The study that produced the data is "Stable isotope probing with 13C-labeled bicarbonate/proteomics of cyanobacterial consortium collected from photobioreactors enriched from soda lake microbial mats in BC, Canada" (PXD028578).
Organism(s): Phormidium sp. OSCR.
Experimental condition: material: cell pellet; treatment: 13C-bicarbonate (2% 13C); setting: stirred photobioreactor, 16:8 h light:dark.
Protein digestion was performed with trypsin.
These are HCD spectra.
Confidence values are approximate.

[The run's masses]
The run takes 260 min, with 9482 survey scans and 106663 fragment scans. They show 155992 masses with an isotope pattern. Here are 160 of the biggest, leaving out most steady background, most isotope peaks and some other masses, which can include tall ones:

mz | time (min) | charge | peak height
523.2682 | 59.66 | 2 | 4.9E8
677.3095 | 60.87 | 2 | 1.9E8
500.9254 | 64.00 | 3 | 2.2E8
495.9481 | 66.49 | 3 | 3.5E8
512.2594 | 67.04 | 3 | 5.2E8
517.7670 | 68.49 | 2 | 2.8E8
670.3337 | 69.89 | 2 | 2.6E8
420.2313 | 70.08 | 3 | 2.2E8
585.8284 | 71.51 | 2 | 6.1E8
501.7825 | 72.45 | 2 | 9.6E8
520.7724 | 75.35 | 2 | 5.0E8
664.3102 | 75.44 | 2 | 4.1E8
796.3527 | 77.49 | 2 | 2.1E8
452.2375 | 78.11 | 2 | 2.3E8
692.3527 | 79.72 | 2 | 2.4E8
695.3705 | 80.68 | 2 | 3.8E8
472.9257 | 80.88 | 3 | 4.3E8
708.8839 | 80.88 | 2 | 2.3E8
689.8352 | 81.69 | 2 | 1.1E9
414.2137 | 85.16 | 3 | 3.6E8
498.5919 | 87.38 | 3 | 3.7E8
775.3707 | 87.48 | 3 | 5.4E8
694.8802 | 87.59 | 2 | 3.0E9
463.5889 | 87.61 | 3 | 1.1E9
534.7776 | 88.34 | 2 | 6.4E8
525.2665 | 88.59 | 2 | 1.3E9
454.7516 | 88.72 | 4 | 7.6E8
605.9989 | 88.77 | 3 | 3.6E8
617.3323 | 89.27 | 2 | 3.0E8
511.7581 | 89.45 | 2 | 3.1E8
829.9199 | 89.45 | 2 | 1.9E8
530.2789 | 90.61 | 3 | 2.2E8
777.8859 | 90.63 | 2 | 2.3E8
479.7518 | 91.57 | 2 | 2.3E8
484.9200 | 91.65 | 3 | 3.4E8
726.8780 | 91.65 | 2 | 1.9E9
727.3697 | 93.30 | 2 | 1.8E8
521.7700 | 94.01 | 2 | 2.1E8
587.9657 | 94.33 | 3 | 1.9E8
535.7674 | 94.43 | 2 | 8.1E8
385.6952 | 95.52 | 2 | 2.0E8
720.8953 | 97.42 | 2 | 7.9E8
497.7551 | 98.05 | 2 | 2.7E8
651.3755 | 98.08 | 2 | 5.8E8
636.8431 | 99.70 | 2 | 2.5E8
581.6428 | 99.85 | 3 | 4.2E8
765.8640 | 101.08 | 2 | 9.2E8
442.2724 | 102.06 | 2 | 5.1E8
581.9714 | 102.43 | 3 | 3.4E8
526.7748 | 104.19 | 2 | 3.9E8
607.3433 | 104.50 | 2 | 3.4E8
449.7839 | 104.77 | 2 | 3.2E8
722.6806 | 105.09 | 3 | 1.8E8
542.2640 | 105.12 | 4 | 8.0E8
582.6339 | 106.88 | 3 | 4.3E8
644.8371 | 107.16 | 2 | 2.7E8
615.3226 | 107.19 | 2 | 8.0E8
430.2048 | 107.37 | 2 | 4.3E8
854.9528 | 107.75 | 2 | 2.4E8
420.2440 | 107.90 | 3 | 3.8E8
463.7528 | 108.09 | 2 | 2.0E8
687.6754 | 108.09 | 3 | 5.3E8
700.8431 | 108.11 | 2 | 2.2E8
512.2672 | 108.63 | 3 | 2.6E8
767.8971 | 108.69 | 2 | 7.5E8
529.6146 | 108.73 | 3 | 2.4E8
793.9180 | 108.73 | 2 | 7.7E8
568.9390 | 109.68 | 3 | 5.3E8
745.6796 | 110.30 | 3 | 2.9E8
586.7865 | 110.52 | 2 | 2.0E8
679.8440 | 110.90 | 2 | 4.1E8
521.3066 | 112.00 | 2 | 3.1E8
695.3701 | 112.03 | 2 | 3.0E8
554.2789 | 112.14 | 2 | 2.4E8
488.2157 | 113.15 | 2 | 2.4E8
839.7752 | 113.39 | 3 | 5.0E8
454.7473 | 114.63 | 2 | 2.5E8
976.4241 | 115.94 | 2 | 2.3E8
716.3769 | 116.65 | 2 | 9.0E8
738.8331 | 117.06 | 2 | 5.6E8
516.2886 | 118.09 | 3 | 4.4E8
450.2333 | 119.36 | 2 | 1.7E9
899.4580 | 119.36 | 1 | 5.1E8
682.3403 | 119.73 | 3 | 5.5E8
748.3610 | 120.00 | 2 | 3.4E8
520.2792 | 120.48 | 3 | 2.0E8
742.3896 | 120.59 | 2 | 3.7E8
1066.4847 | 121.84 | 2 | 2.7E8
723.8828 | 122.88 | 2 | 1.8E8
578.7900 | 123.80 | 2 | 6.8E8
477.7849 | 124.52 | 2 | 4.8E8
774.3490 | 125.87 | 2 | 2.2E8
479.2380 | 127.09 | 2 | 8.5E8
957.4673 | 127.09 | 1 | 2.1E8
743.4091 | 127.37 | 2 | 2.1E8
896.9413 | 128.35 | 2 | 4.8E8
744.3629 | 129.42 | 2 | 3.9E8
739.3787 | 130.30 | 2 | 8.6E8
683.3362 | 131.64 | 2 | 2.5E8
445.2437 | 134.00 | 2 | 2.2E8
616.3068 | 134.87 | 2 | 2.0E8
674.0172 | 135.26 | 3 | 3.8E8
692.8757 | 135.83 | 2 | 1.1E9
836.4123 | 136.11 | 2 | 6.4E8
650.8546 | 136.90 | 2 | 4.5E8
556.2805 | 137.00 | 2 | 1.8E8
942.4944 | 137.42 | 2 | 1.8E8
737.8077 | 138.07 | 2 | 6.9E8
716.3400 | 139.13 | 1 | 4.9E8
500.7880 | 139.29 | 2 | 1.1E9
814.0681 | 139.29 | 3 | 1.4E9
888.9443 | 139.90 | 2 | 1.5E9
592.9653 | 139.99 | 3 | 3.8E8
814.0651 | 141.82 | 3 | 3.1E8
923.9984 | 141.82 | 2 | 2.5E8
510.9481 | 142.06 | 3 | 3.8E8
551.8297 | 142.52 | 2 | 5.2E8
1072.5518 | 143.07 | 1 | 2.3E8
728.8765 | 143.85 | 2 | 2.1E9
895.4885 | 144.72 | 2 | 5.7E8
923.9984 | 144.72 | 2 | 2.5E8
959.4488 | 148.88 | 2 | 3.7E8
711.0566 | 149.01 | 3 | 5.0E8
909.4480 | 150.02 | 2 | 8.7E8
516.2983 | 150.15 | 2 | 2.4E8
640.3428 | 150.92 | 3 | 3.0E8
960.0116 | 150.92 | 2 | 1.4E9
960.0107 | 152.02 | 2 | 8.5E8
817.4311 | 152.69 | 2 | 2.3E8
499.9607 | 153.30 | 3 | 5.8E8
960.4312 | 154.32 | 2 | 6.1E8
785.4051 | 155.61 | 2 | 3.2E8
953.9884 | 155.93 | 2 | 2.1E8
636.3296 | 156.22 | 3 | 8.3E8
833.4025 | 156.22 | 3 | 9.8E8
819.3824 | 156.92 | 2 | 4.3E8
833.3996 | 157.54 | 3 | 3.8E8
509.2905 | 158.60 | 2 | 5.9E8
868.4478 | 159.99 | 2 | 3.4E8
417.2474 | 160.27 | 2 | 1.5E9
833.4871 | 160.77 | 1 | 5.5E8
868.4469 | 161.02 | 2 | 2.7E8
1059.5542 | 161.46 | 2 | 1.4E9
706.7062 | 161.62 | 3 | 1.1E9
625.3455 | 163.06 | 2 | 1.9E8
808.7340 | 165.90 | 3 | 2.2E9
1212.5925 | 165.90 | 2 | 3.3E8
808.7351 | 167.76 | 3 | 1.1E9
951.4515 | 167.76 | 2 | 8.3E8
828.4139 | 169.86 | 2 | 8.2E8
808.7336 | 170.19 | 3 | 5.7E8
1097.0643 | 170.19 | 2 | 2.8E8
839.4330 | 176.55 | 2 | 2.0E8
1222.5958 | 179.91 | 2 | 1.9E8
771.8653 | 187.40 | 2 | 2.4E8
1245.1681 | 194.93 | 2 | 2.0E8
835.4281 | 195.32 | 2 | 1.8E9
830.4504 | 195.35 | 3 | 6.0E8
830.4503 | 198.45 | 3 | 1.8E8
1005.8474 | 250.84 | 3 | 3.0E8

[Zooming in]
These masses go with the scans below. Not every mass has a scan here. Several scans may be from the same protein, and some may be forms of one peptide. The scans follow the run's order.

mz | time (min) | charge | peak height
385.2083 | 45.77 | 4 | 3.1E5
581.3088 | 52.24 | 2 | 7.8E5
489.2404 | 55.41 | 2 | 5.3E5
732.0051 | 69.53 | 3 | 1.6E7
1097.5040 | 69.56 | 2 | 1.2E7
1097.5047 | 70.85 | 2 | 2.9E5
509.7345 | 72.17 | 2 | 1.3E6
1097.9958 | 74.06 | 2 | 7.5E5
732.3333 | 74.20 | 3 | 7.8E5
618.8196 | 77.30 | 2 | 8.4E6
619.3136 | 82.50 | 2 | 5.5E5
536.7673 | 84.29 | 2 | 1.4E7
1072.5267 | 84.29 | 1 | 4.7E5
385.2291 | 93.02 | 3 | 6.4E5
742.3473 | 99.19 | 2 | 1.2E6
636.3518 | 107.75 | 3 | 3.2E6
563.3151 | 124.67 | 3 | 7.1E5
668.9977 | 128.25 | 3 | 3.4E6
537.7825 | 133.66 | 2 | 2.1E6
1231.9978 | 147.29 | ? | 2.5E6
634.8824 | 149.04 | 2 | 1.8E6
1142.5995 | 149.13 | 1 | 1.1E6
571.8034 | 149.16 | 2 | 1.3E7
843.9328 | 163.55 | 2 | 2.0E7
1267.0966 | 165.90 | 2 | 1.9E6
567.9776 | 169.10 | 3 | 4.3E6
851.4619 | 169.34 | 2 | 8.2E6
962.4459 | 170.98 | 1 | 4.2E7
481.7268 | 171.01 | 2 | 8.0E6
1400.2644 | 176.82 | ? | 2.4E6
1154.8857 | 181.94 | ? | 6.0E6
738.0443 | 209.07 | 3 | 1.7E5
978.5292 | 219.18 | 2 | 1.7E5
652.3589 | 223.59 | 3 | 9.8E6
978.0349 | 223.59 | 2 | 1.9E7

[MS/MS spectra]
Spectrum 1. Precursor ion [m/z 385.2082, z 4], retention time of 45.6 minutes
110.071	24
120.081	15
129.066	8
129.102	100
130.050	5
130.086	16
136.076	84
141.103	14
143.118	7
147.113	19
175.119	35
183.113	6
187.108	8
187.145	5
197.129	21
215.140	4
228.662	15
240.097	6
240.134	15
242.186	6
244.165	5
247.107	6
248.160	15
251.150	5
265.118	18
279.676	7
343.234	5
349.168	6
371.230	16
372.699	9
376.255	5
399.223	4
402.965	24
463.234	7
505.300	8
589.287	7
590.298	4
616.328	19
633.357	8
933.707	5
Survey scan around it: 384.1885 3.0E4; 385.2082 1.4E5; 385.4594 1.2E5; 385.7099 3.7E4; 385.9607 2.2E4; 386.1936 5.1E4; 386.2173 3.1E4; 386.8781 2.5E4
Ion assignments: 129.102 y1-H2O, 130.086 y1-NH3, 136.076 Y immonium, 147.113 y1, 242.186 b2, 248.160 y2, 343.234 a3, 371.230 b3, 372.699 y6-H2O 2+, 376.255 y3, 463.234 y7 2+, 505.300 y4, 616.328 y5-NH3, 633.357 y5
Putative IDs:
1. LKEIEYEQEKTK	99%

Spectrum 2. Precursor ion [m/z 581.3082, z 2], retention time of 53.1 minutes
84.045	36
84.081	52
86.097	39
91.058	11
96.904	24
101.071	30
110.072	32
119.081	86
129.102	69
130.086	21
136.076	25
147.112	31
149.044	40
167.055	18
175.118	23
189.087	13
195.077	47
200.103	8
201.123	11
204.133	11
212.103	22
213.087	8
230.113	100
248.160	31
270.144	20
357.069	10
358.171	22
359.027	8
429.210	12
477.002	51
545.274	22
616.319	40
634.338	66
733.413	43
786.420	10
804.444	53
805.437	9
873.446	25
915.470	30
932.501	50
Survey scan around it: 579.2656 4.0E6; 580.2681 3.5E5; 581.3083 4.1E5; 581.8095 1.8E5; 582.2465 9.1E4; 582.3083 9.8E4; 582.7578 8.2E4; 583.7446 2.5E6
Ion assignments: 84.045 E-H2O immonium, 84.081 K-NH3 immonium, 86.097 L/I immonium, 101.071 Q immonium, 129.102 y1-H2O, 130.086 y1-NH3, 147.112 y1, 200.103 int(QA), 201.123 int(SI), 212.103 b2-H2O, 213.087 b2-NH3, 230.113 b2, 248.160 y2, 358.171 b3, 429.210 b4, 634.338 y6, 733.413 y7, 804.444 y8, 915.470 y9-NH3, 932.501 y9
Putative IDs:
1. TQQAVGSIETK	99%

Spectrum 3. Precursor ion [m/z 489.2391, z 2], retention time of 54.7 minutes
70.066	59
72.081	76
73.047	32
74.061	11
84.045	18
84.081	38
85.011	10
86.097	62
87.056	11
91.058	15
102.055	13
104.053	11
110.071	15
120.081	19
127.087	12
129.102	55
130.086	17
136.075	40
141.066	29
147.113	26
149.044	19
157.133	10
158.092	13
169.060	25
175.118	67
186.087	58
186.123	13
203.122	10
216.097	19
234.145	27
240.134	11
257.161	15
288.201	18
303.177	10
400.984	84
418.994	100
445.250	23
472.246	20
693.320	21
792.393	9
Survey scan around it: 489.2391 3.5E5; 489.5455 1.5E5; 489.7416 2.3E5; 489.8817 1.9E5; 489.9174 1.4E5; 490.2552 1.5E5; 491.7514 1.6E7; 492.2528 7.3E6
Ion assignments: 72.081 V immonium, 84.081 K-NH3 immonium, 87.056 N immonium, 104.053 M immonium, 129.102 y1-H2O, 130.086 y1-NH3, 147.113 y1, 158.092 a2, 169.060 b2-NH3, 186.087 b2, 234.145 y2, 257.161 a3, 693.320 y6, 792.393 y7
Putative IDs:
1. ANVNDMVSK	99%

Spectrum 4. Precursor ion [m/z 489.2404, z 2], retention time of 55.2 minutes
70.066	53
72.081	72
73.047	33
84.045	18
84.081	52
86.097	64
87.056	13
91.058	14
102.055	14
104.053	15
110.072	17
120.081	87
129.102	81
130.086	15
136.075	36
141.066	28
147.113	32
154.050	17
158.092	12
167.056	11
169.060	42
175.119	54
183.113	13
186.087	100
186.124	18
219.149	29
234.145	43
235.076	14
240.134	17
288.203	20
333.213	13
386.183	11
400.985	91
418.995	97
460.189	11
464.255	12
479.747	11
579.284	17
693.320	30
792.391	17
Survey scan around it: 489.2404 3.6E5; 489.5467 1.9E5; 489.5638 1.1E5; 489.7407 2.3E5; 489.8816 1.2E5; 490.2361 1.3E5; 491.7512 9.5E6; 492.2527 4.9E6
Same precursor as scan 3. Shared peaks include scan 3's b2, y1, y2, y6 and y7.
Ion assignments: 72.081 V immonium, 84.081 K-NH3 immonium, 87.056 N immonium, 104.053 M immonium, 129.102 y1-H2O, 130.086 y1-NH3, 147.113 y1, 158.092 a2, 169.060 b2-NH3, 186.087 b2, 234.145 y2, 333.213 y3, 460.189 int(VNDM), 464.255 y4, 579.284 y5, 693.320 y6, 792.391 y7
Putative IDs:
1. ANVNDMVSK	99%

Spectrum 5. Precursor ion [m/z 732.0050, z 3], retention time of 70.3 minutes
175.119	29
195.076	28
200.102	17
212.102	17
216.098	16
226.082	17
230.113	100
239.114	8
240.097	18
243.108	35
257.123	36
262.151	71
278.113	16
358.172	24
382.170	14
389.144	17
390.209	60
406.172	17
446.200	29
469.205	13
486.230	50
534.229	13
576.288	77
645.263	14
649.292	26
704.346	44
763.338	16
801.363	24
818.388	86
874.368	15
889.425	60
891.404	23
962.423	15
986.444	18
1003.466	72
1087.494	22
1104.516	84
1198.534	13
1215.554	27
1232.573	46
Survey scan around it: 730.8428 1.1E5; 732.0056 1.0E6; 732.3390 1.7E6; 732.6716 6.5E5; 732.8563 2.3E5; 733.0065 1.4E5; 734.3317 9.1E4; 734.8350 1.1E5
Ion assignments: 175.119 y1, 200.102 int(QA), 212.102 b2-H2O, 216.098 int(TN), 230.113 b2, 243.108 int(NQ), 257.123 int(QQ), 262.151 y2, 278.113 int(YN), 358.172 b3, 390.209 y3, 406.172 int(QYN), 469.205 b4-NH3, 486.230 b4, 534.229 int(QQYN), 576.288 y4, 649.292 b5, 704.346 y5, 763.338 b6, 801.363 y6-NH3, 818.388 y6, 874.368 b7-NH3, 889.425 y7, 962.423 b8, 986.444 y8-NH3, 1003.466 y8, 1087.494 y9-NH3, 1104.516 y9, 1215.554 y10-NH3, 1232.573 y10
Putative IDs:
1. TQQQYNQAQTNANQWQSR	99%

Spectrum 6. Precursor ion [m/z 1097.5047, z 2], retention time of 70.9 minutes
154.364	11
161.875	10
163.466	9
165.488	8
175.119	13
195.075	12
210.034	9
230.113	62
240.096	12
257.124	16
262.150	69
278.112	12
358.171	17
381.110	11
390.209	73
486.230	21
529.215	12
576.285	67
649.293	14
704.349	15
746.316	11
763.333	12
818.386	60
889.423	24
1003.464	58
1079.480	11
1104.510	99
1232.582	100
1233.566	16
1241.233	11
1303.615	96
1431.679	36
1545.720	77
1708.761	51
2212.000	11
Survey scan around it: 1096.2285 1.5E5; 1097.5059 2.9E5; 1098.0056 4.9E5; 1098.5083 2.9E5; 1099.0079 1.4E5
Same neutral mass as scan 5, in a different charge state. The peaks in common include scan 5's y3, y4, y5, y6, y7, y8, y9 and y10.
Ion assignments: 175.119 y1, 230.113 b2, 257.124 int(QQ), 262.150 y2, 278.112 int(YN), 358.171 b3, 390.209 y3, 486.230 b4, 576.285 y4, 649.293 b5, 704.349 y5, 746.316 b6-NH3, 763.333 b6, 818.386 y6, 889.423 y7, 1003.464 y8, 1104.510 y9, 1232.582 y10, 1303.615 y11, 1431.679 y12, 1545.720 y13, 1708.761 y14
Putative IDs:
1. TQQQYNQAQTNANQWQSR	99%

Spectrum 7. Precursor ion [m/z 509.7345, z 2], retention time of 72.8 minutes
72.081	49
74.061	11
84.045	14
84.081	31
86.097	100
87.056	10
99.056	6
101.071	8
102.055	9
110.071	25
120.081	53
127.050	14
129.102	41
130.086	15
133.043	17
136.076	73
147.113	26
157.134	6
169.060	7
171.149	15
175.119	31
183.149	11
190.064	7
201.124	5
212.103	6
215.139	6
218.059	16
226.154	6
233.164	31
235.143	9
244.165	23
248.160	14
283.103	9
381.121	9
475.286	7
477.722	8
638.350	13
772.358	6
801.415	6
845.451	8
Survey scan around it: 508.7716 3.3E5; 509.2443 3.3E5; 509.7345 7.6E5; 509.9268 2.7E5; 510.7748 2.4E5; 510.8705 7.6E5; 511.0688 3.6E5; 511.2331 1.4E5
Ion assignments: 74.061 T immonium, 84.081 K-NH3 immonium, 86.097 L/I immonium, 87.056 N immonium, 129.102 y1-H2O, 130.086 y1-NH3, 133.043 a1, 136.076 Y immonium, 147.113 y1, 190.064 a2, 218.059 b2, 248.160 y2, 381.121 b3, 475.286 y4, 638.350 y5, 801.415 y6
Putative IDs:
1. C[Carbamidomethyl]GYYNITK	99%

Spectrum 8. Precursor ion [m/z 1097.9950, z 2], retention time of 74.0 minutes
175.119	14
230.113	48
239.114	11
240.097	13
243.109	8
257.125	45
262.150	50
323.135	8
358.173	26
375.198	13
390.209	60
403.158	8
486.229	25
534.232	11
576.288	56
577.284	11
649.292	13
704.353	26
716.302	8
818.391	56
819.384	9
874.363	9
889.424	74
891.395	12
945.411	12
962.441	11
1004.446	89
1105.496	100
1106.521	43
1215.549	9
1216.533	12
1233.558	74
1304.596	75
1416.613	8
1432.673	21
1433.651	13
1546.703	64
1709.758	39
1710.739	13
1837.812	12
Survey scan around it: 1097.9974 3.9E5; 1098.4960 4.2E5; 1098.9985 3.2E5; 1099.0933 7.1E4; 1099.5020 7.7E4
Relative to scan 6, the neutral mass is about 0.98 Da heavier. Shared peaks include scan 6's b5, y1, y2, y3, y4, y5, y6 and y7. Shifted by that mass: scan 6's y8 to 1004.446, y9 to 1105.496, y10 to 1233.558, y11 to 1304.596, y13 to 1546.703.
Ion assignments: 175.119 y1, 230.113 b2, 243.109 int(NQ), 257.125 int(QQ), 262.150 y2, 358.173 b3, 390.209 y3, 486.229 b4, 534.232 int(QQYN), 576.288 y4, 649.292 b5, 704.353 y5, 818.391 y6, 874.363 b7-NH3, 889.424 y7, 891.395 b7, 945.411 b8-NH3, 1004.446 y8, 1105.496 y9, 1215.549 y10-H2O, 1216.533 y10-NH3, 1233.558 y10, 1304.596 y11, 1546.703 y13, 1709.758 y14, 1837.812 y15
Putative IDs:
1. TQQQYNQAQTN[Deamidated]ANQWQSR	99%

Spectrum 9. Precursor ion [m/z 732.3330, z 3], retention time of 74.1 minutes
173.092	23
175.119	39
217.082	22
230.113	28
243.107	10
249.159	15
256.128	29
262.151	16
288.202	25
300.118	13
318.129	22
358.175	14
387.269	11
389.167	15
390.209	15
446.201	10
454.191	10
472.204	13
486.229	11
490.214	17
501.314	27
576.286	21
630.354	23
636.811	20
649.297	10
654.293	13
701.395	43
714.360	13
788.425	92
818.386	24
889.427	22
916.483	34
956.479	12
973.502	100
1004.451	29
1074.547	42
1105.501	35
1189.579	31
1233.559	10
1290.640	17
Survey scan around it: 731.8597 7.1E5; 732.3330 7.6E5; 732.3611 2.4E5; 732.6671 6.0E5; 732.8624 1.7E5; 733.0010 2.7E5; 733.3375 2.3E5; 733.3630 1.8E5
Same neutral mass as scan 8, at another charge and at about the same time. The peaks in common include that scan's y2, y3, y4, y6, y7, y8, y9 and y10.
Ion assignments: 175.119 y1, 230.113 b2, 262.151 y2, 358.175 b3, 390.209 y3, 486.229 b4, 576.286 y4, 649.297 b5, 818.386 y6, 889.427 y7, 1004.451 y8, 1105.501 y9, 1233.559 y10
Putative IDs:
1. TQQQYNQAQTN[Deamidated]ANQWQSR	99%

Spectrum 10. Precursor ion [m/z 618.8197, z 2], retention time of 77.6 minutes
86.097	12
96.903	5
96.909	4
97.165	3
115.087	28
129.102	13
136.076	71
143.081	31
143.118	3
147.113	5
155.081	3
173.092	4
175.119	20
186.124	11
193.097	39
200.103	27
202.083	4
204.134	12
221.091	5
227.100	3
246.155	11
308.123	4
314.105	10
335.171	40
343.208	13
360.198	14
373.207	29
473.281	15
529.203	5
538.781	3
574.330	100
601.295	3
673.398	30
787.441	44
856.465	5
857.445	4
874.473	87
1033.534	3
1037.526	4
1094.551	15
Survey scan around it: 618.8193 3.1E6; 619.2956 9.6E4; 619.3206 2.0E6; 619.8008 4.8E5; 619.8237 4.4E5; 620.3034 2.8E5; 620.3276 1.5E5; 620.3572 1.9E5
Ion assignments: 86.097 L/I immonium, 115.087 a2, 136.076 Y immonium, 143.081 b2, 175.119 y1, 193.097 int(GY-CO), 200.103 b3, 202.083 int(SN), 221.091 int(GY), 246.155 y2, 308.123 int(GYS), 360.198 y3, 473.281 y4, 538.781 y10-H2O 2+, 574.330 y5, 673.398 y6, 787.441 y7, 856.465 y8-H2O, 857.445 y8-NH3, 874.473 y8, 1037.526 y9, 1094.551 y10
Putative IDs:
1. AAGYSNVTLNAR	99%

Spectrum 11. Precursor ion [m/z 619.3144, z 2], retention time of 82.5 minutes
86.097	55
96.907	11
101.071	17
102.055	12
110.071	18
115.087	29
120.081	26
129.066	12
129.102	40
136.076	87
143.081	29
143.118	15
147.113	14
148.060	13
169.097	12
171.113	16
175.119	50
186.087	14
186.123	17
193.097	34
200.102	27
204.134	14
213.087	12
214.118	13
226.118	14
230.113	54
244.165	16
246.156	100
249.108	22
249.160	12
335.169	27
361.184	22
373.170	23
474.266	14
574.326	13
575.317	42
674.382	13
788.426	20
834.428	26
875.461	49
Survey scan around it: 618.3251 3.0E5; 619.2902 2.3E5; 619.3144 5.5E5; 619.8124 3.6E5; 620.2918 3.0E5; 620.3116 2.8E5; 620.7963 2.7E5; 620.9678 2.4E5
Relative to scan 10, this peptide measures about 0.99 Da heavier. Shared peaks include scan 10's b2, b3, y1 and y2. Shifted by that mass: that scan's y3 to 361.184, y4 to 474.266, y5 to 575.317, y6 to 674.382, y7 to 788.426.
Ion assignments: 86.097 L/I immonium, 101.071 int(AG-CO), 115.087 a2, 129.066 int(AG), 136.076 Y immonium, 143.081 b2, 175.119 y1, 186.123 int(NV-CO), 200.102 b3, 214.118 int(NV), 246.156 y2, 361.184 y3, 474.266 y4, 575.317 y5, 674.382 y6, 788.426 y7, 875.461 y8
Putative IDs:
1. AAGYSNVTLN[Deamidated]AR	99%

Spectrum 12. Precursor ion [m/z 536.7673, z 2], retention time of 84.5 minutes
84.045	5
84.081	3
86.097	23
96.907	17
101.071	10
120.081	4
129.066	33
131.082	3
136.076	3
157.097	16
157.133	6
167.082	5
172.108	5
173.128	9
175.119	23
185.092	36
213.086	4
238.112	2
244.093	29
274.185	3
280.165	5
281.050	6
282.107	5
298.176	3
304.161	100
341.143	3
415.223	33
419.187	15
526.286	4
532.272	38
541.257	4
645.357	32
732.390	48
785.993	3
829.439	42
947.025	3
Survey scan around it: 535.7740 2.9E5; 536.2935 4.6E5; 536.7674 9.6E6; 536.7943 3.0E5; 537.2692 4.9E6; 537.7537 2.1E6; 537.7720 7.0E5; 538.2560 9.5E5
Ion assignments: 84.045 E-H2O immonium, 86.097 L/I immonium, 101.071 a2, 129.066 b2, 157.097 int(PS-CO), 167.082 int(PS-H2O), 175.119 y1, 185.092 int(PS), 213.086 int(DP), 244.093 b3, 280.165 int(PSI-H2O), 298.176 int(PSI), 304.161 y2, 341.143 b4, 415.223 y7 2+, 419.187 y3, 526.286 int(PSILD), 532.272 y4, 541.257 b6, 645.357 y5, 732.390 y6, 829.439 y7
Putative IDs:
1. AGDPSILDER	99%

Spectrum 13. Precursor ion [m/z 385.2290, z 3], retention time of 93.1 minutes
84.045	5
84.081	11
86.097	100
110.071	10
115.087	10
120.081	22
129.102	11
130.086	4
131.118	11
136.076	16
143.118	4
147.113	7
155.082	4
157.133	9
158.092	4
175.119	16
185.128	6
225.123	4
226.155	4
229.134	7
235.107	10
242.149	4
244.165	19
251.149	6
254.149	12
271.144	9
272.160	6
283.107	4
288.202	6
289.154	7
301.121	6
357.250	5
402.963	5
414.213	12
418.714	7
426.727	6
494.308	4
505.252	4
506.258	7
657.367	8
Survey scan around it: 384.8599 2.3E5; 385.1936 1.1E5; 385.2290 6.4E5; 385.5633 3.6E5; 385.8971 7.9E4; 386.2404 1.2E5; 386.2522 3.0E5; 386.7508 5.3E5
Ion assignments: 84.045 Q-NH3 immonium, 84.081 K-NH3 immonium, 86.097 L/I immonium, 110.071 H immonium, 129.102 y1-H2O, 130.086 y1-NH3, 136.076 Y immonium, 147.113 y1, 157.133 int(AL-CO), 185.128 int(AL), 225.123 b2-NH3, 226.155 y2-H2O, 242.149 b2, 244.165 y2, 251.149 int(HL), 357.250 y3, 414.213 int(LYH), 494.308 y4, 657.367 y5
Putative IDs:
1. LQAALYHLPK	99%

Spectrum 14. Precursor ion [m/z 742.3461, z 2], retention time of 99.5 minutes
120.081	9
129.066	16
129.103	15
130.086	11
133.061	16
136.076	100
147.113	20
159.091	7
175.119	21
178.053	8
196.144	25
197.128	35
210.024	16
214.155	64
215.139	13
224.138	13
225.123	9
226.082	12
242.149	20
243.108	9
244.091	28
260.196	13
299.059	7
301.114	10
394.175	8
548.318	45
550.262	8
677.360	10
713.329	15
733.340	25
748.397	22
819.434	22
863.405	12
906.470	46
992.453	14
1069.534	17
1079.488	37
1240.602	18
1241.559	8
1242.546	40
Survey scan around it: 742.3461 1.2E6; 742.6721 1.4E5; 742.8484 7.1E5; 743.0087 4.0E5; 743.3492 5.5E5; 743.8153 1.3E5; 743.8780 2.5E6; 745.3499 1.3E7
Ion assignments: 136.076 Y immonium, 175.119 y1, 226.082 b2-H2O, 244.091 b2, 301.114 b3, 548.318 y4, 677.360 y5, 733.340 precursor-H2O 2+, 748.397 y6, 819.434 y7, 906.470 y8, 1069.534 y9, 1240.602 y11
Putative IDs:
1. DQGNYSAAEPLYR	99%

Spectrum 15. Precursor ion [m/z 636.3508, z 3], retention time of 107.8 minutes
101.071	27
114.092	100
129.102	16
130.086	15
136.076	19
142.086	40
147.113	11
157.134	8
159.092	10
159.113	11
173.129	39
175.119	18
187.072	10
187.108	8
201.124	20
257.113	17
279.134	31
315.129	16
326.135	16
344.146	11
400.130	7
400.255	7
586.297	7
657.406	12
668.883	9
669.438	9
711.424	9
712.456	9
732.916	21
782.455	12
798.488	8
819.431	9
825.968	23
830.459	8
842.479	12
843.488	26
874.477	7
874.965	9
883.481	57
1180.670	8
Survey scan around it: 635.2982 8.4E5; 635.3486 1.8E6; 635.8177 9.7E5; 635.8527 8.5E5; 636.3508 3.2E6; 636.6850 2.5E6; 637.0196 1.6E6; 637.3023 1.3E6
Ion assignments: 101.071 Q immonium, 114.092 a1, 129.102 y1-H2O, 130.086 y1-NH3, 142.086 b1, 147.113 y1, 159.113 int(SV-CO), 187.072 int(AD), 187.108 int(SV), 257.113 b2, 326.135 b3-H2O, 344.146 b3, 400.255 y4, 668.883 y12 2+, 669.438 y6, 732.916 y13 2+, 782.455 y14 2+, 798.488 y7, 825.968 y15 2+, 874.477 y16-H2O 2+, 874.965 y16-NH3 2+, 883.481 y16 2+, 1180.670 y11
Putative IDs:
1. [Acetyl]-VDSVQRPVADEIRPGVK	99%

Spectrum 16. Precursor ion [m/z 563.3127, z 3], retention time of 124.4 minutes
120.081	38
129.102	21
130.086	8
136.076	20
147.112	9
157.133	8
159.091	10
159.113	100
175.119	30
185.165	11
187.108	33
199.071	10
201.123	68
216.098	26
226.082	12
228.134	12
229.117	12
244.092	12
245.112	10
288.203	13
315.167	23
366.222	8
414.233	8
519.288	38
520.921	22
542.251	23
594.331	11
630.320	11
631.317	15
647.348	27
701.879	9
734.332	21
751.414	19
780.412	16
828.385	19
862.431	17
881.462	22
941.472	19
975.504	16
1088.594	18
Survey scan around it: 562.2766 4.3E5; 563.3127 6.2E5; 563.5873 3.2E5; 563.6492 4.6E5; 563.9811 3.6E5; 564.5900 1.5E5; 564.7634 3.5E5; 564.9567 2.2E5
Ion assignments: 159.113 a2, 175.119 y1, 187.108 b2, 288.203 y2, 315.167 int(VSQ), 414.233 int(VVSQ), 594.331 y10 2+, 701.879 y12 2+, 734.332 y6, 751.414 y13 2+, 862.431 y7, 975.504 y8, 1088.594 y9
Putative IDs:
1. SVVSQVILKSDDELR	99%

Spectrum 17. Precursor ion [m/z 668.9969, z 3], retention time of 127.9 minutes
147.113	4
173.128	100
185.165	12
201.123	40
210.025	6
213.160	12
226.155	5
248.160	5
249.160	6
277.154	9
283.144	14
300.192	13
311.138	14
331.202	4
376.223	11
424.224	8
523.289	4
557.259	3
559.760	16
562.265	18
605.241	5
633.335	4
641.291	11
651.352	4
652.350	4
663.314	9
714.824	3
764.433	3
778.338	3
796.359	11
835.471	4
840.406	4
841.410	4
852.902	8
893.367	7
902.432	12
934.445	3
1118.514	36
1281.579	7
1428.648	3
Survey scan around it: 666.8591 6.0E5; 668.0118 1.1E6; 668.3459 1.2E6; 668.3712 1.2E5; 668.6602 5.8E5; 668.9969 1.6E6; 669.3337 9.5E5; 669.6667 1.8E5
Ion assignments: 147.113 y1, 248.160 y2, 633.335 b6-H2O, 651.352 b6, 663.314 precursor-NH3 3+, 764.433 b7, 835.471 b8
Putative IDs:
1. HLEAISLAAENSDYATATK	85%
2. anything else	15%

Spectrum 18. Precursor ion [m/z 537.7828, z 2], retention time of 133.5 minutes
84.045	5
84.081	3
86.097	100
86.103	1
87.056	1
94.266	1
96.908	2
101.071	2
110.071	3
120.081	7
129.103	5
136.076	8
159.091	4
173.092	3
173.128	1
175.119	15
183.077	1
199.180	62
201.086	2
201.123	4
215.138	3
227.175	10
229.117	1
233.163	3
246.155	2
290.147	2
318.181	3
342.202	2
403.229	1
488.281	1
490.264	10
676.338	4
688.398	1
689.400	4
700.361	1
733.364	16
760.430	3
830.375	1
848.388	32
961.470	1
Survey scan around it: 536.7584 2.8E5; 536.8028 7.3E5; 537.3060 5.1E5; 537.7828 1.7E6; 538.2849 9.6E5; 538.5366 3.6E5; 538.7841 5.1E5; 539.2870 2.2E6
Ion assignments: 86.097 L/I immonium, 159.091 W immonium, 173.128 int(SL-CO), 175.119 y1, 199.180 a2, 201.123 int(SL), 227.175 b2, 229.117 int(ID), 290.147 y2, 342.202 b3, 403.229 y3, 490.264 y4, 676.338 y5, 733.364 y6, 830.375 y7-H2O, 848.388 y7, 961.470 y8
Putative IDs:
1. LIDGWSLDR	99%

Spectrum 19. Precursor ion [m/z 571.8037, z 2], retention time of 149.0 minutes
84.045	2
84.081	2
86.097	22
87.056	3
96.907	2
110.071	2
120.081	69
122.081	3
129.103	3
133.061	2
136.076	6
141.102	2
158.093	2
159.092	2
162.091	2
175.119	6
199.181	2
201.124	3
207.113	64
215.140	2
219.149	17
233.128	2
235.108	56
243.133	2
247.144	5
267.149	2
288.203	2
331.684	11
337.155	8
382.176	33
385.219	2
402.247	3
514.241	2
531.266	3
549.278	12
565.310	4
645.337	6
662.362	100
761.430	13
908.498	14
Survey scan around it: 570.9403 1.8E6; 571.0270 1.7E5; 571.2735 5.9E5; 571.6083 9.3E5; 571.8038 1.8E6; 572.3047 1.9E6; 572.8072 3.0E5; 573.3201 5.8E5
Ion assignments: 86.097 L/I immonium, 87.056 N immonium, 120.081 F immonium, 136.076 Y immonium, 207.113 a2, 219.149 int(FV-CO), 235.108 b2, 247.144 int(FV), 288.203 y2, 331.684 y5 2+, 382.176 b3, 385.219 y3-NH3, 402.247 y3, 531.266 int(PYNR), 565.310 y4, 645.337 y5-NH3, 662.362 y5, 761.430 y6, 908.498 y7
Putative IDs:
1. SFFVPYNRL	99%

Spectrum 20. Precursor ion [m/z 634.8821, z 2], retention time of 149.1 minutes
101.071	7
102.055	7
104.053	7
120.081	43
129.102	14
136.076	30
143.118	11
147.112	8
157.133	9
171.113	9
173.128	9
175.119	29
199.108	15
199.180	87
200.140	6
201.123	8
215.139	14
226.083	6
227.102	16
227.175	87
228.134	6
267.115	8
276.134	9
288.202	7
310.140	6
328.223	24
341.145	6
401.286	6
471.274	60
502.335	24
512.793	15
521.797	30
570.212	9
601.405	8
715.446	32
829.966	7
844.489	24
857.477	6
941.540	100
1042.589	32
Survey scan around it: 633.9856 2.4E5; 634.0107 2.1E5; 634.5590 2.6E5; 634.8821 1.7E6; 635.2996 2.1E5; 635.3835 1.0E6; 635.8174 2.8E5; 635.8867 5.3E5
Ion assignments: 102.055 E immonium, 171.113 int(TP-CO), 173.128 int(VT-CO), 175.119 y1, 199.108 int(TP), 199.180 a2, 201.123 int(VT), 215.139 int(LT), 227.102 int(PE), 227.175 b2, 288.202 y2, 328.223 b3, 341.145 int(PEN), 401.286 y3, 471.274 y8 2+, 502.335 y4, 512.793 y9-H2O 2+, 521.797 y9 2+, 601.405 y5, 715.446 y6, 844.489 y7, 941.540 y8, 1042.589 y9
Putative IDs:
1. LLTPENVTLLR	99%

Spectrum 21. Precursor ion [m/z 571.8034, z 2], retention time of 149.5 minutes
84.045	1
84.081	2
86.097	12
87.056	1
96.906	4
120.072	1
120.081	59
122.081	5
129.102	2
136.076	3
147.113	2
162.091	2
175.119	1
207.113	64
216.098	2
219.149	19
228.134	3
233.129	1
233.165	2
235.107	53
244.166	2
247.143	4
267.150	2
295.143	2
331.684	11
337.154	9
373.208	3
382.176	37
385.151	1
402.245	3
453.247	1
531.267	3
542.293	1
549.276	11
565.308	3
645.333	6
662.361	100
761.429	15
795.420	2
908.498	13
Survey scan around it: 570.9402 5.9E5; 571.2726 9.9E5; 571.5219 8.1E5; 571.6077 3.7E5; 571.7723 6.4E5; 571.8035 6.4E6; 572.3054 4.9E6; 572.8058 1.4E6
The same precursor as scan 19. Shared peaks include scan 19's b2, b3, y3, y4, y5, y5 2+, y6 and y7.
Ion assignments: 86.097 L/I immonium, 87.056 N immonium, 120.081 F immonium, 136.076 Y immonium, 207.113 a2, 219.149 int(FV-CO), 235.107 b2, 247.143 int(FV), 267.150 int(FF-CO), 295.143 int(FF), 331.684 y5 2+, 382.176 b3, 402.245 y3, 531.267 int(PYNR), 565.308 y4, 645.333 y5-NH3, 662.361 y5, 761.429 y6, 908.498 y7
Putative IDs:
1. SFFVPYNRL	99%

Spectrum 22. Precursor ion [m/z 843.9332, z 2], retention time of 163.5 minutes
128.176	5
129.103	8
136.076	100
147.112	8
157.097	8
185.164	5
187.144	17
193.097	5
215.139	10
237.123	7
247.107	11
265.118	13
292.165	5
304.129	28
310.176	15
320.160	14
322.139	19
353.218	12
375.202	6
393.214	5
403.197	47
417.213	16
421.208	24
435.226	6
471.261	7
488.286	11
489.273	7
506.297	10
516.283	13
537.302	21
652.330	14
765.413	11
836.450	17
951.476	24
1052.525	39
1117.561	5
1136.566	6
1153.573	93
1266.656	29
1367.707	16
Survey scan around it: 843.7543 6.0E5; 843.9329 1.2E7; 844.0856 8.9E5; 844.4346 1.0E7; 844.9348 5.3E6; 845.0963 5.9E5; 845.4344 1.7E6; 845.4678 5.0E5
Ion assignments: 129.103 a2, 136.076 Y immonium, 147.112 y1, 157.097 b2, 187.144 int(TI-CO), 215.139 int(TI), 237.123 int(YT-CO), 247.107 int(YT-H2O), 265.118 int(YT), 292.165 a3, 304.129 int(GYT-H2O), 310.176 y2, 320.160 b3, 322.139 int(GYT), 393.214 a4, 403.197 b4-H2O, 421.208 b4, 435.226 int(GYTI), 516.283 b5-H2O, 537.302 y4, 652.330 y5, 765.413 y6, 836.450 y7, 951.476 y8, 1052.525 y9, 1153.573 y10, 1266.656 y11, 1367.707 y12
Putative IDs:
1. VGYTITTDALDNLYK	99%

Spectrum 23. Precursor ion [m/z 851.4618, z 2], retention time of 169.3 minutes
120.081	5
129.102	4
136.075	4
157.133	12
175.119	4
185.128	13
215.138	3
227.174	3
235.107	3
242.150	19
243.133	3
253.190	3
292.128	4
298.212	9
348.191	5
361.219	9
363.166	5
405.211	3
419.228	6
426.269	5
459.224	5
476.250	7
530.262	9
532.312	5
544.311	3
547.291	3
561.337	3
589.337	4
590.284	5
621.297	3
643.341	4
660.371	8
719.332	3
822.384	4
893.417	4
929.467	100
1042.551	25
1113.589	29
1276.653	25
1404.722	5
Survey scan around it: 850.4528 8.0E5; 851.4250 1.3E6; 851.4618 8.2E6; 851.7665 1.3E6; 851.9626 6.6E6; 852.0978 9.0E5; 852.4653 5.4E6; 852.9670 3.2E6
Ion assignments: 136.075 Y immonium, 157.133 a2, 175.119 y1, 185.128 b2, 227.174 int(LL), 235.107 int(YA), 242.150 int(LQ), 292.128 int(QY), 298.212 b3, 348.191 int(YAL), 361.219 y3, 363.166 int(QYA), 405.211 int(LQY), 426.269 b4, 476.250 int(LQYA), 561.337 a5, 589.337 b5, 643.341 b6-NH3, 660.371 b6, 719.332 y6, 929.467 y8, 1042.551 y9, 1113.589 y10, 1276.653 y11, 1404.722 y12
Putative IDs:
1. ALLQYALPIDNESVR	99%

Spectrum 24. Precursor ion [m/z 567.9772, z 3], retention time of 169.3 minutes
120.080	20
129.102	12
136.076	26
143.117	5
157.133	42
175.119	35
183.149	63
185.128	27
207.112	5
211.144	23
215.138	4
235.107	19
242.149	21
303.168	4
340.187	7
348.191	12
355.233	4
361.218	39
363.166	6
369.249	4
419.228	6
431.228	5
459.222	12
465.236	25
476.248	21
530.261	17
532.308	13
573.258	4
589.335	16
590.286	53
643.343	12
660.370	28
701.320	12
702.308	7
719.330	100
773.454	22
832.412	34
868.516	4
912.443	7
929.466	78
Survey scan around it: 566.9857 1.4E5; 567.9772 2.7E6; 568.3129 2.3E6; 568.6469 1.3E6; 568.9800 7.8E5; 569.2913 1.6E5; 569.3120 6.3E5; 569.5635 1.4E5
Same neutral mass as scan 23, in a different charge state and at about the same time. Shared peaks include that scan's b2, b5, b6, y1, y3, y6 and y8.
Ion assignments: 136.076 Y immonium, 157.133 a2, 175.119 y1, 183.149 int(LP-CO), 185.128 b2, 207.112 int(YA-CO), 211.144 int(LP), 235.107 int(YA), 242.149 int(LQ), 348.191 int(YAL), 355.233 int(LLQ), 361.218 y3, 363.166 int(QYA), 465.236 y8 2+, 476.248 int(LQYA), 589.335 b5, 643.343 b6-NH3, 660.370 b6, 701.320 y6-H2O, 702.308 y6-NH3, 719.330 y6, 773.454 b7, 832.412 y7, 912.443 y8-NH3, 929.466 y8
Putative IDs:
1. ALLQYALPIDNESVR	99%

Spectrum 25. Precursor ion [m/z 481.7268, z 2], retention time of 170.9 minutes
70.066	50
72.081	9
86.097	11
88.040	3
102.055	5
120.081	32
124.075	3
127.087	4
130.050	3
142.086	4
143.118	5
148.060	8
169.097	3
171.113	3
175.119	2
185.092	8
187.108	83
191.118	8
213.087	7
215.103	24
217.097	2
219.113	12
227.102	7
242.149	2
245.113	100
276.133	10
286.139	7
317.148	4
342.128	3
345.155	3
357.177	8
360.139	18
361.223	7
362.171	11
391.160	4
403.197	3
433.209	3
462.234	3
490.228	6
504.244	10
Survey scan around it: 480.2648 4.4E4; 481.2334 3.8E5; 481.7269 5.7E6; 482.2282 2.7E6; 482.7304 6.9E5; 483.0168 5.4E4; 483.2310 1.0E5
Ion assignments: 70.066 P immonium, 72.081 V immonium, 86.097 L/I immonium, 88.040 a1, 102.055 E immonium, 120.081 F immonium, 130.050 y1-H2O, 143.118 int(GI-CO), 148.060 y1, 171.113 int(GI), 185.092 int(DP-CO), 187.108 a2, 191.118 int(FA-CO), 213.087 int(DP), 215.103 b2, 219.113 int(FA), 227.102 y2-H2O, 242.149 int(AGI), 245.113 y2, 276.133 int(FAG), 286.139 int(GID), 342.128 y3-H2O, 357.177 int(AGID), 360.139 y3, 362.171 b3, 433.209 b4, 462.234 a5, 490.228 b5
Putative IDs:
1. DVFAGIDPE	99%

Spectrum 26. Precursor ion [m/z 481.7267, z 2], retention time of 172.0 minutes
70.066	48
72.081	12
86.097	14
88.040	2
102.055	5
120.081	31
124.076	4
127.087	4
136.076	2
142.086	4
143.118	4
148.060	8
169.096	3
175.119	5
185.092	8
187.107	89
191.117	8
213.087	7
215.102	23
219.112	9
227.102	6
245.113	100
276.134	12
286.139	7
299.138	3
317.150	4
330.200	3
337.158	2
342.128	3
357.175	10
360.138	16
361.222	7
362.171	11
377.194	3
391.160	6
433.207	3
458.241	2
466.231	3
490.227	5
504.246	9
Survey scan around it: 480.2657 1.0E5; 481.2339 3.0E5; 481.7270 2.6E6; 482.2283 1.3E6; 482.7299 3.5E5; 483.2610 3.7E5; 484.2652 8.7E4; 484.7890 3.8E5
The same precursor as scan 25. Recurring here: scan 25's b2, b3, b4, b5, y1, y2 and y3.
Ion assignments: 70.066 P immonium, 72.081 V immonium, 86.097 L/I immonium, 88.040 a1, 102.055 E immonium, 120.081 F immonium, 148.060 y1, 185.092 int(DP-CO), 187.107 a2, 191.117 int(FA-CO), 213.087 int(DP), 215.102 b2, 219.112 int(FA), 227.102 y2-H2O, 245.113 y2, 276.134 int(FAG), 286.139 int(GID), 342.128 y3-H2O, 357.175 int(AGID), 360.138 y3, 362.171 b3, 433.207 b4, 490.227 b5
Putative IDs:
1. DVFAGIDPE	99%

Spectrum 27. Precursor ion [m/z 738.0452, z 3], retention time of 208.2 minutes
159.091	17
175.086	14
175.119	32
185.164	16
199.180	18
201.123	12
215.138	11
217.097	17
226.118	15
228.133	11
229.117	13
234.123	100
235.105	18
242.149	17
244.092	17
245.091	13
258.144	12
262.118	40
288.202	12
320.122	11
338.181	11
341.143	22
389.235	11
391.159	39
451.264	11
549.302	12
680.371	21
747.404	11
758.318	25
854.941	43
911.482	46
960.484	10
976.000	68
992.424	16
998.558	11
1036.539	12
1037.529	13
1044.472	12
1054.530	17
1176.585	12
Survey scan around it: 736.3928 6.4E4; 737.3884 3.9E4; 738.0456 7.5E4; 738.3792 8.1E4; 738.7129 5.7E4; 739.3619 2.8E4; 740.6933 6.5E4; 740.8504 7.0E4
Ion assignments: none
Putative IDs: unknown

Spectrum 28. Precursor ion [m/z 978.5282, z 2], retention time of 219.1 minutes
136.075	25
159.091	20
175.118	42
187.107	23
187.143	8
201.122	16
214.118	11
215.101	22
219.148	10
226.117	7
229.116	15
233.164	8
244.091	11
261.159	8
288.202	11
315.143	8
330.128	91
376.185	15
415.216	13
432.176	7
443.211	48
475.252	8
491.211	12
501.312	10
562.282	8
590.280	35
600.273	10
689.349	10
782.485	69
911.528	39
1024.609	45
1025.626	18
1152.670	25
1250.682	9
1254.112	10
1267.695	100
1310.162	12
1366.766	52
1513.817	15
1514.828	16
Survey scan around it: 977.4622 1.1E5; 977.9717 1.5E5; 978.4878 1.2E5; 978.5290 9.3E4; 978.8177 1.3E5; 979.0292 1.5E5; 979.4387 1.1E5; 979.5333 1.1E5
Ion assignments: 175.118 y1, 187.107 a2, 201.122 int(DL-CO), 214.118 int(NV), 215.101 b2, 229.116 int(DL), 233.164 int(LF-CO), 244.091 int(N[Deamidated]Q), 261.159 int(LF), 288.202 y2, 330.128 b3, 376.185 int(DLF), 415.216 a4, 443.211 b4, 475.252 int(VDLF), 501.312 y4, 562.282 a5, 590.280 b5, 689.349 b6, 782.485 y7, 911.528 y8, 1024.609 y9, 1152.670 y10, 1267.695 y11, 1366.766 y12, 1513.817 y13, 1514.828 y13 iso1
Putative IDs:
1. DVDLFVN[Deamidated]QIEPALNVIR	98%

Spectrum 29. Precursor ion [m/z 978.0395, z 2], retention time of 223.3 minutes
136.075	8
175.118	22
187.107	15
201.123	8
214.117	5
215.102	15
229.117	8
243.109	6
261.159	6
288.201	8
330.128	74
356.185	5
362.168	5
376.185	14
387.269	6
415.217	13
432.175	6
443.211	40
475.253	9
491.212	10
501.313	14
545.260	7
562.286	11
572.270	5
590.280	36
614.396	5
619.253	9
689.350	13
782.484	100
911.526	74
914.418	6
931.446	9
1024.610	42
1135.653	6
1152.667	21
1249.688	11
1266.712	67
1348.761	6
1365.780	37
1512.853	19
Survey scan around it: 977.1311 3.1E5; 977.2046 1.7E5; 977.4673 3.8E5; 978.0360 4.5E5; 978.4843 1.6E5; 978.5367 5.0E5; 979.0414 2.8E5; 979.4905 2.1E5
Compared with scan 28, the neutral mass is about 0.98 Da lighter. Recurring here: that scan's b6, y1, y2, y4, y7, y8, y9 and y10. Moved by the same mass: that scan's y11 to 1266.712, y12 to 1365.780, y13 to 1512.853.
Ion assignments: 175.118 y1, 187.107 a2, 201.123 int(DL-CO), 214.117 int(VN), 215.102 b2, 229.117 int(DL), 243.109 int(NQ), 261.159 int(LF), 288.201 y2, 330.128 b3, 376.185 int(DLF), 387.269 y3, 415.217 a4, 443.211 b4, 475.253 int(VDLF), 501.313 y4, 562.286 a5, 572.270 b5-H2O, 590.280 b5, 614.396 y5, 689.350 b6, 782.484 y7, 911.526 y8, 914.418 b8-NH3, 931.446 b8, 1024.610 y9, 1152.667 y10, 1249.688 y11-NH3, 1266.712 y11, 1348.761 y12-NH3, 1365.780 y12, 1512.853 y13
Putative IDs:
1. DVDLFVNQIEPALNVIR	90%

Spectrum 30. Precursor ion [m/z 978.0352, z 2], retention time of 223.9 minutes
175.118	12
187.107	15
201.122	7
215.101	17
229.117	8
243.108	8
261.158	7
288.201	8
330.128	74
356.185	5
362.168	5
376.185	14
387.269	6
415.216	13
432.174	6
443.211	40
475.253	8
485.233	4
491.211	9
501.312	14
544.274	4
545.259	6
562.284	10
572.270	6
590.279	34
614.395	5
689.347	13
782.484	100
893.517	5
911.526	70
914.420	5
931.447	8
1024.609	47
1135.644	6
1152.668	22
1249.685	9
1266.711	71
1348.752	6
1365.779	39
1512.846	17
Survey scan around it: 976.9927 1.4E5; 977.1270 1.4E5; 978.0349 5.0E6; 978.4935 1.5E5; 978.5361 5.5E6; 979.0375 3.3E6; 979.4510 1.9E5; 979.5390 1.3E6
The same precursor as scan 29. Shared peaks include scan 29's y5, y7, y8, y9, y10, y11, y12 and y13.
Ion assignments: 175.118 y1, 187.107 a2, 201.122 int(DL-CO), 215.101 b2, 229.117 int(DL), 243.108 int(NQ), 261.158 int(LF), 288.201 y2, 330.128 b3, 376.185 int(DLF), 387.269 y3, 415.216 a4, 443.211 b4, 475.253 int(VDLF), 485.233 int(NQIE), 501.312 y4, 562.284 a5, 572.270 b5-H2O, 590.279 b5, 614.395 y5, 689.347 b6, 782.484 y7, 893.517 y8-H2O, 911.526 y8, 914.420 b8-NH3, 931.447 b8, 1024.609 y9, 1135.644 y10-NH3, 1152.668 y10, 1249.685 y11-NH3, 1266.711 y11, 1348.752 y12-NH3, 1365.779 y12, 1512.846 y13
Putative IDs:
1. DVDLFVNQIEPALNVIR	99%

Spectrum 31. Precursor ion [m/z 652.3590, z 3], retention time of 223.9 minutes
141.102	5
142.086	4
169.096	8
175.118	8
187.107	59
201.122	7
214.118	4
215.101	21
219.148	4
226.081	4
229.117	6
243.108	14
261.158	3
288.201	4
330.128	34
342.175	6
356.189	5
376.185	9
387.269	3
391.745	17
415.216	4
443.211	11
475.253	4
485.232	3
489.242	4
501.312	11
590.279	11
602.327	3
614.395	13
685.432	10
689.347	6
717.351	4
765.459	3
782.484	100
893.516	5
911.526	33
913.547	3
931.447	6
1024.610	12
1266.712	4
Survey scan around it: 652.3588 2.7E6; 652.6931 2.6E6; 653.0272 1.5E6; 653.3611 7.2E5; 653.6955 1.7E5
Same neutral mass as scan 30, in a different charge state and at about the same time. Recurring here: that scan's y2, y3, y4, y5, y7, y8, y9 and y11.
Ion assignments: 141.102 int(PA-CO), 169.096 int(PA), 175.118 y1, 187.107 a2, 201.122 int(DL-CO), 214.118 int(VN), 215.101 b2, 229.117 int(DL), 243.108 int(NQ), 261.158 int(LF), 288.201 y2, 330.128 b3, 342.175 int(VNQ), 356.189 int(NQI), 376.185 int(DLF), 387.269 y3, 391.745 y7 2+, 415.216 a4, 443.211 b4, 475.253 int(VDLF), 485.232 int(NQIE), 489.242 int(FVNQ), 501.312 y4, 590.279 b5, 614.395 y5, 685.432 y6, 689.347 b6, 765.459 y7-NH3, 782.484 y7, 893.516 y8-H2O, 911.526 y8, 931.447 b8, 1024.610 y9, 1266.712 y11
Putative IDs:
1. DVDLFVNQIEPALNVIR	99%

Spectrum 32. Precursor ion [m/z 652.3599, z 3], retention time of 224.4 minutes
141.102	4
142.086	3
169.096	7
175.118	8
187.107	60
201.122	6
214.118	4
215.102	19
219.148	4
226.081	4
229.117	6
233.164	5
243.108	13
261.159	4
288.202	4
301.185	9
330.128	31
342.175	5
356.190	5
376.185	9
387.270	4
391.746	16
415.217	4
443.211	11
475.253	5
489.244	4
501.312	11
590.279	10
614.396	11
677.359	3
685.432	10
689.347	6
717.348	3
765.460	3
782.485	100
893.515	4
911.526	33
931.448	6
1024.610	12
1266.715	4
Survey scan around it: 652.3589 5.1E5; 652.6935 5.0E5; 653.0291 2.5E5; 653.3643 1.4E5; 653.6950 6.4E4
Same neutral mass as scan 30, at another charge. The peaks in common include scan 30's y2, y3, y4, y5, y7, y8, y9 and y11.
Ion assignments: 141.102 int(PA-CO), 169.096 int(PA), 175.118 y1, 187.107 a2, 201.122 int(DL-CO), 214.118 int(VN), 215.102 b2, 229.117 int(DL), 233.164 int(LF-CO), 243.108 int(NQ), 261.159 int(LF), 288.202 y2, 330.128 b3, 342.175 int(VNQ), 356.190 int(NQI), 376.185 int(DLF), 387.270 y3, 391.746 y7 2+, 415.217 a4, 443.211 b4, 475.253 int(VDLF), 489.244 int(FVNQ), 501.312 y4, 590.279 b5, 614.396 y5, 685.432 y6, 689.347 b6, 765.460 y7-NH3, 782.485 y7, 893.515 y8-H2O, 911.526 y8, 931.448 b8, 1024.610 y9, 1266.715 y11
Putative IDs:
1. DVDLFVNQIEPALNVIR	99%

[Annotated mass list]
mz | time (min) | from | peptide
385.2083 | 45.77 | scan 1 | LKEIEYEQEKTK
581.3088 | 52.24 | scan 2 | TQQAVGSIETK
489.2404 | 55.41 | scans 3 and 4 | ANVNDMVSK
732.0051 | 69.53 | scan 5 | TQQQYNQAQTNANQWQSR
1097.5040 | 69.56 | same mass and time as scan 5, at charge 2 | TQQQYNQAQTNANQWQSR
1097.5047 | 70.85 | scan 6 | TQQQYNQAQTNANQWQSR
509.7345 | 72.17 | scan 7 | C[Carbamidomethyl]GYYNITK
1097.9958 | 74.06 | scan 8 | TQQQYNQAQTN[Deamidated]ANQWQSR
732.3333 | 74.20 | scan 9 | TQQQYNQAQTN[Deamidated]ANQWQSR
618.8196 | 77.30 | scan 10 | AAGYSNVTLNAR
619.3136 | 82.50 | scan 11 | AAGYSNVTLN[Deamidated]AR
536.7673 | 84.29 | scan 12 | AGDPSILDER
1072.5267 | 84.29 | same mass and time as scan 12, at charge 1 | AGDPSILDER
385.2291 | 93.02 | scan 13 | LQAALYHLPK
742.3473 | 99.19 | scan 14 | DQGNYSAAEPLYR
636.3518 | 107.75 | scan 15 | [Acetyl]-VDSVQRPVADEIRPGVK
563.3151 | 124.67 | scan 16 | SVVSQVILKSDDELR
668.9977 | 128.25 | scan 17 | HLEAISLAAENSDYATATK
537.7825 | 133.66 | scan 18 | LIDGWSLDR
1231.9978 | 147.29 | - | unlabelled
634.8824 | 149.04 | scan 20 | LLTPENVTLLR
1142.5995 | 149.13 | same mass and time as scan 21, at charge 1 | SFFVPYNRL
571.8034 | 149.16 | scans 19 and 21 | SFFVPYNRL
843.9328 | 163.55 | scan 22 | VGYTITTDALDNLYK
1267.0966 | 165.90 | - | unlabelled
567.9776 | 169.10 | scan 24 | ALLQYALPIDNESVR
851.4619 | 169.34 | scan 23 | ALLQYALPIDNESVR
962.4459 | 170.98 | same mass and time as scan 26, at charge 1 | DVFAGIDPE
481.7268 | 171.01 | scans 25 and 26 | DVFAGIDPE
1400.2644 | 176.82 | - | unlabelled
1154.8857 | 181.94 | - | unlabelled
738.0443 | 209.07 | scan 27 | unlabelled
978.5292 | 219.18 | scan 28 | DVDLFVN[Deamidated]QIEPALNVIR
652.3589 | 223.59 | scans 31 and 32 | DVDLFVNQIEPALNVIR
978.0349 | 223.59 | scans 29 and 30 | DVDLFVNQIEPALNVIR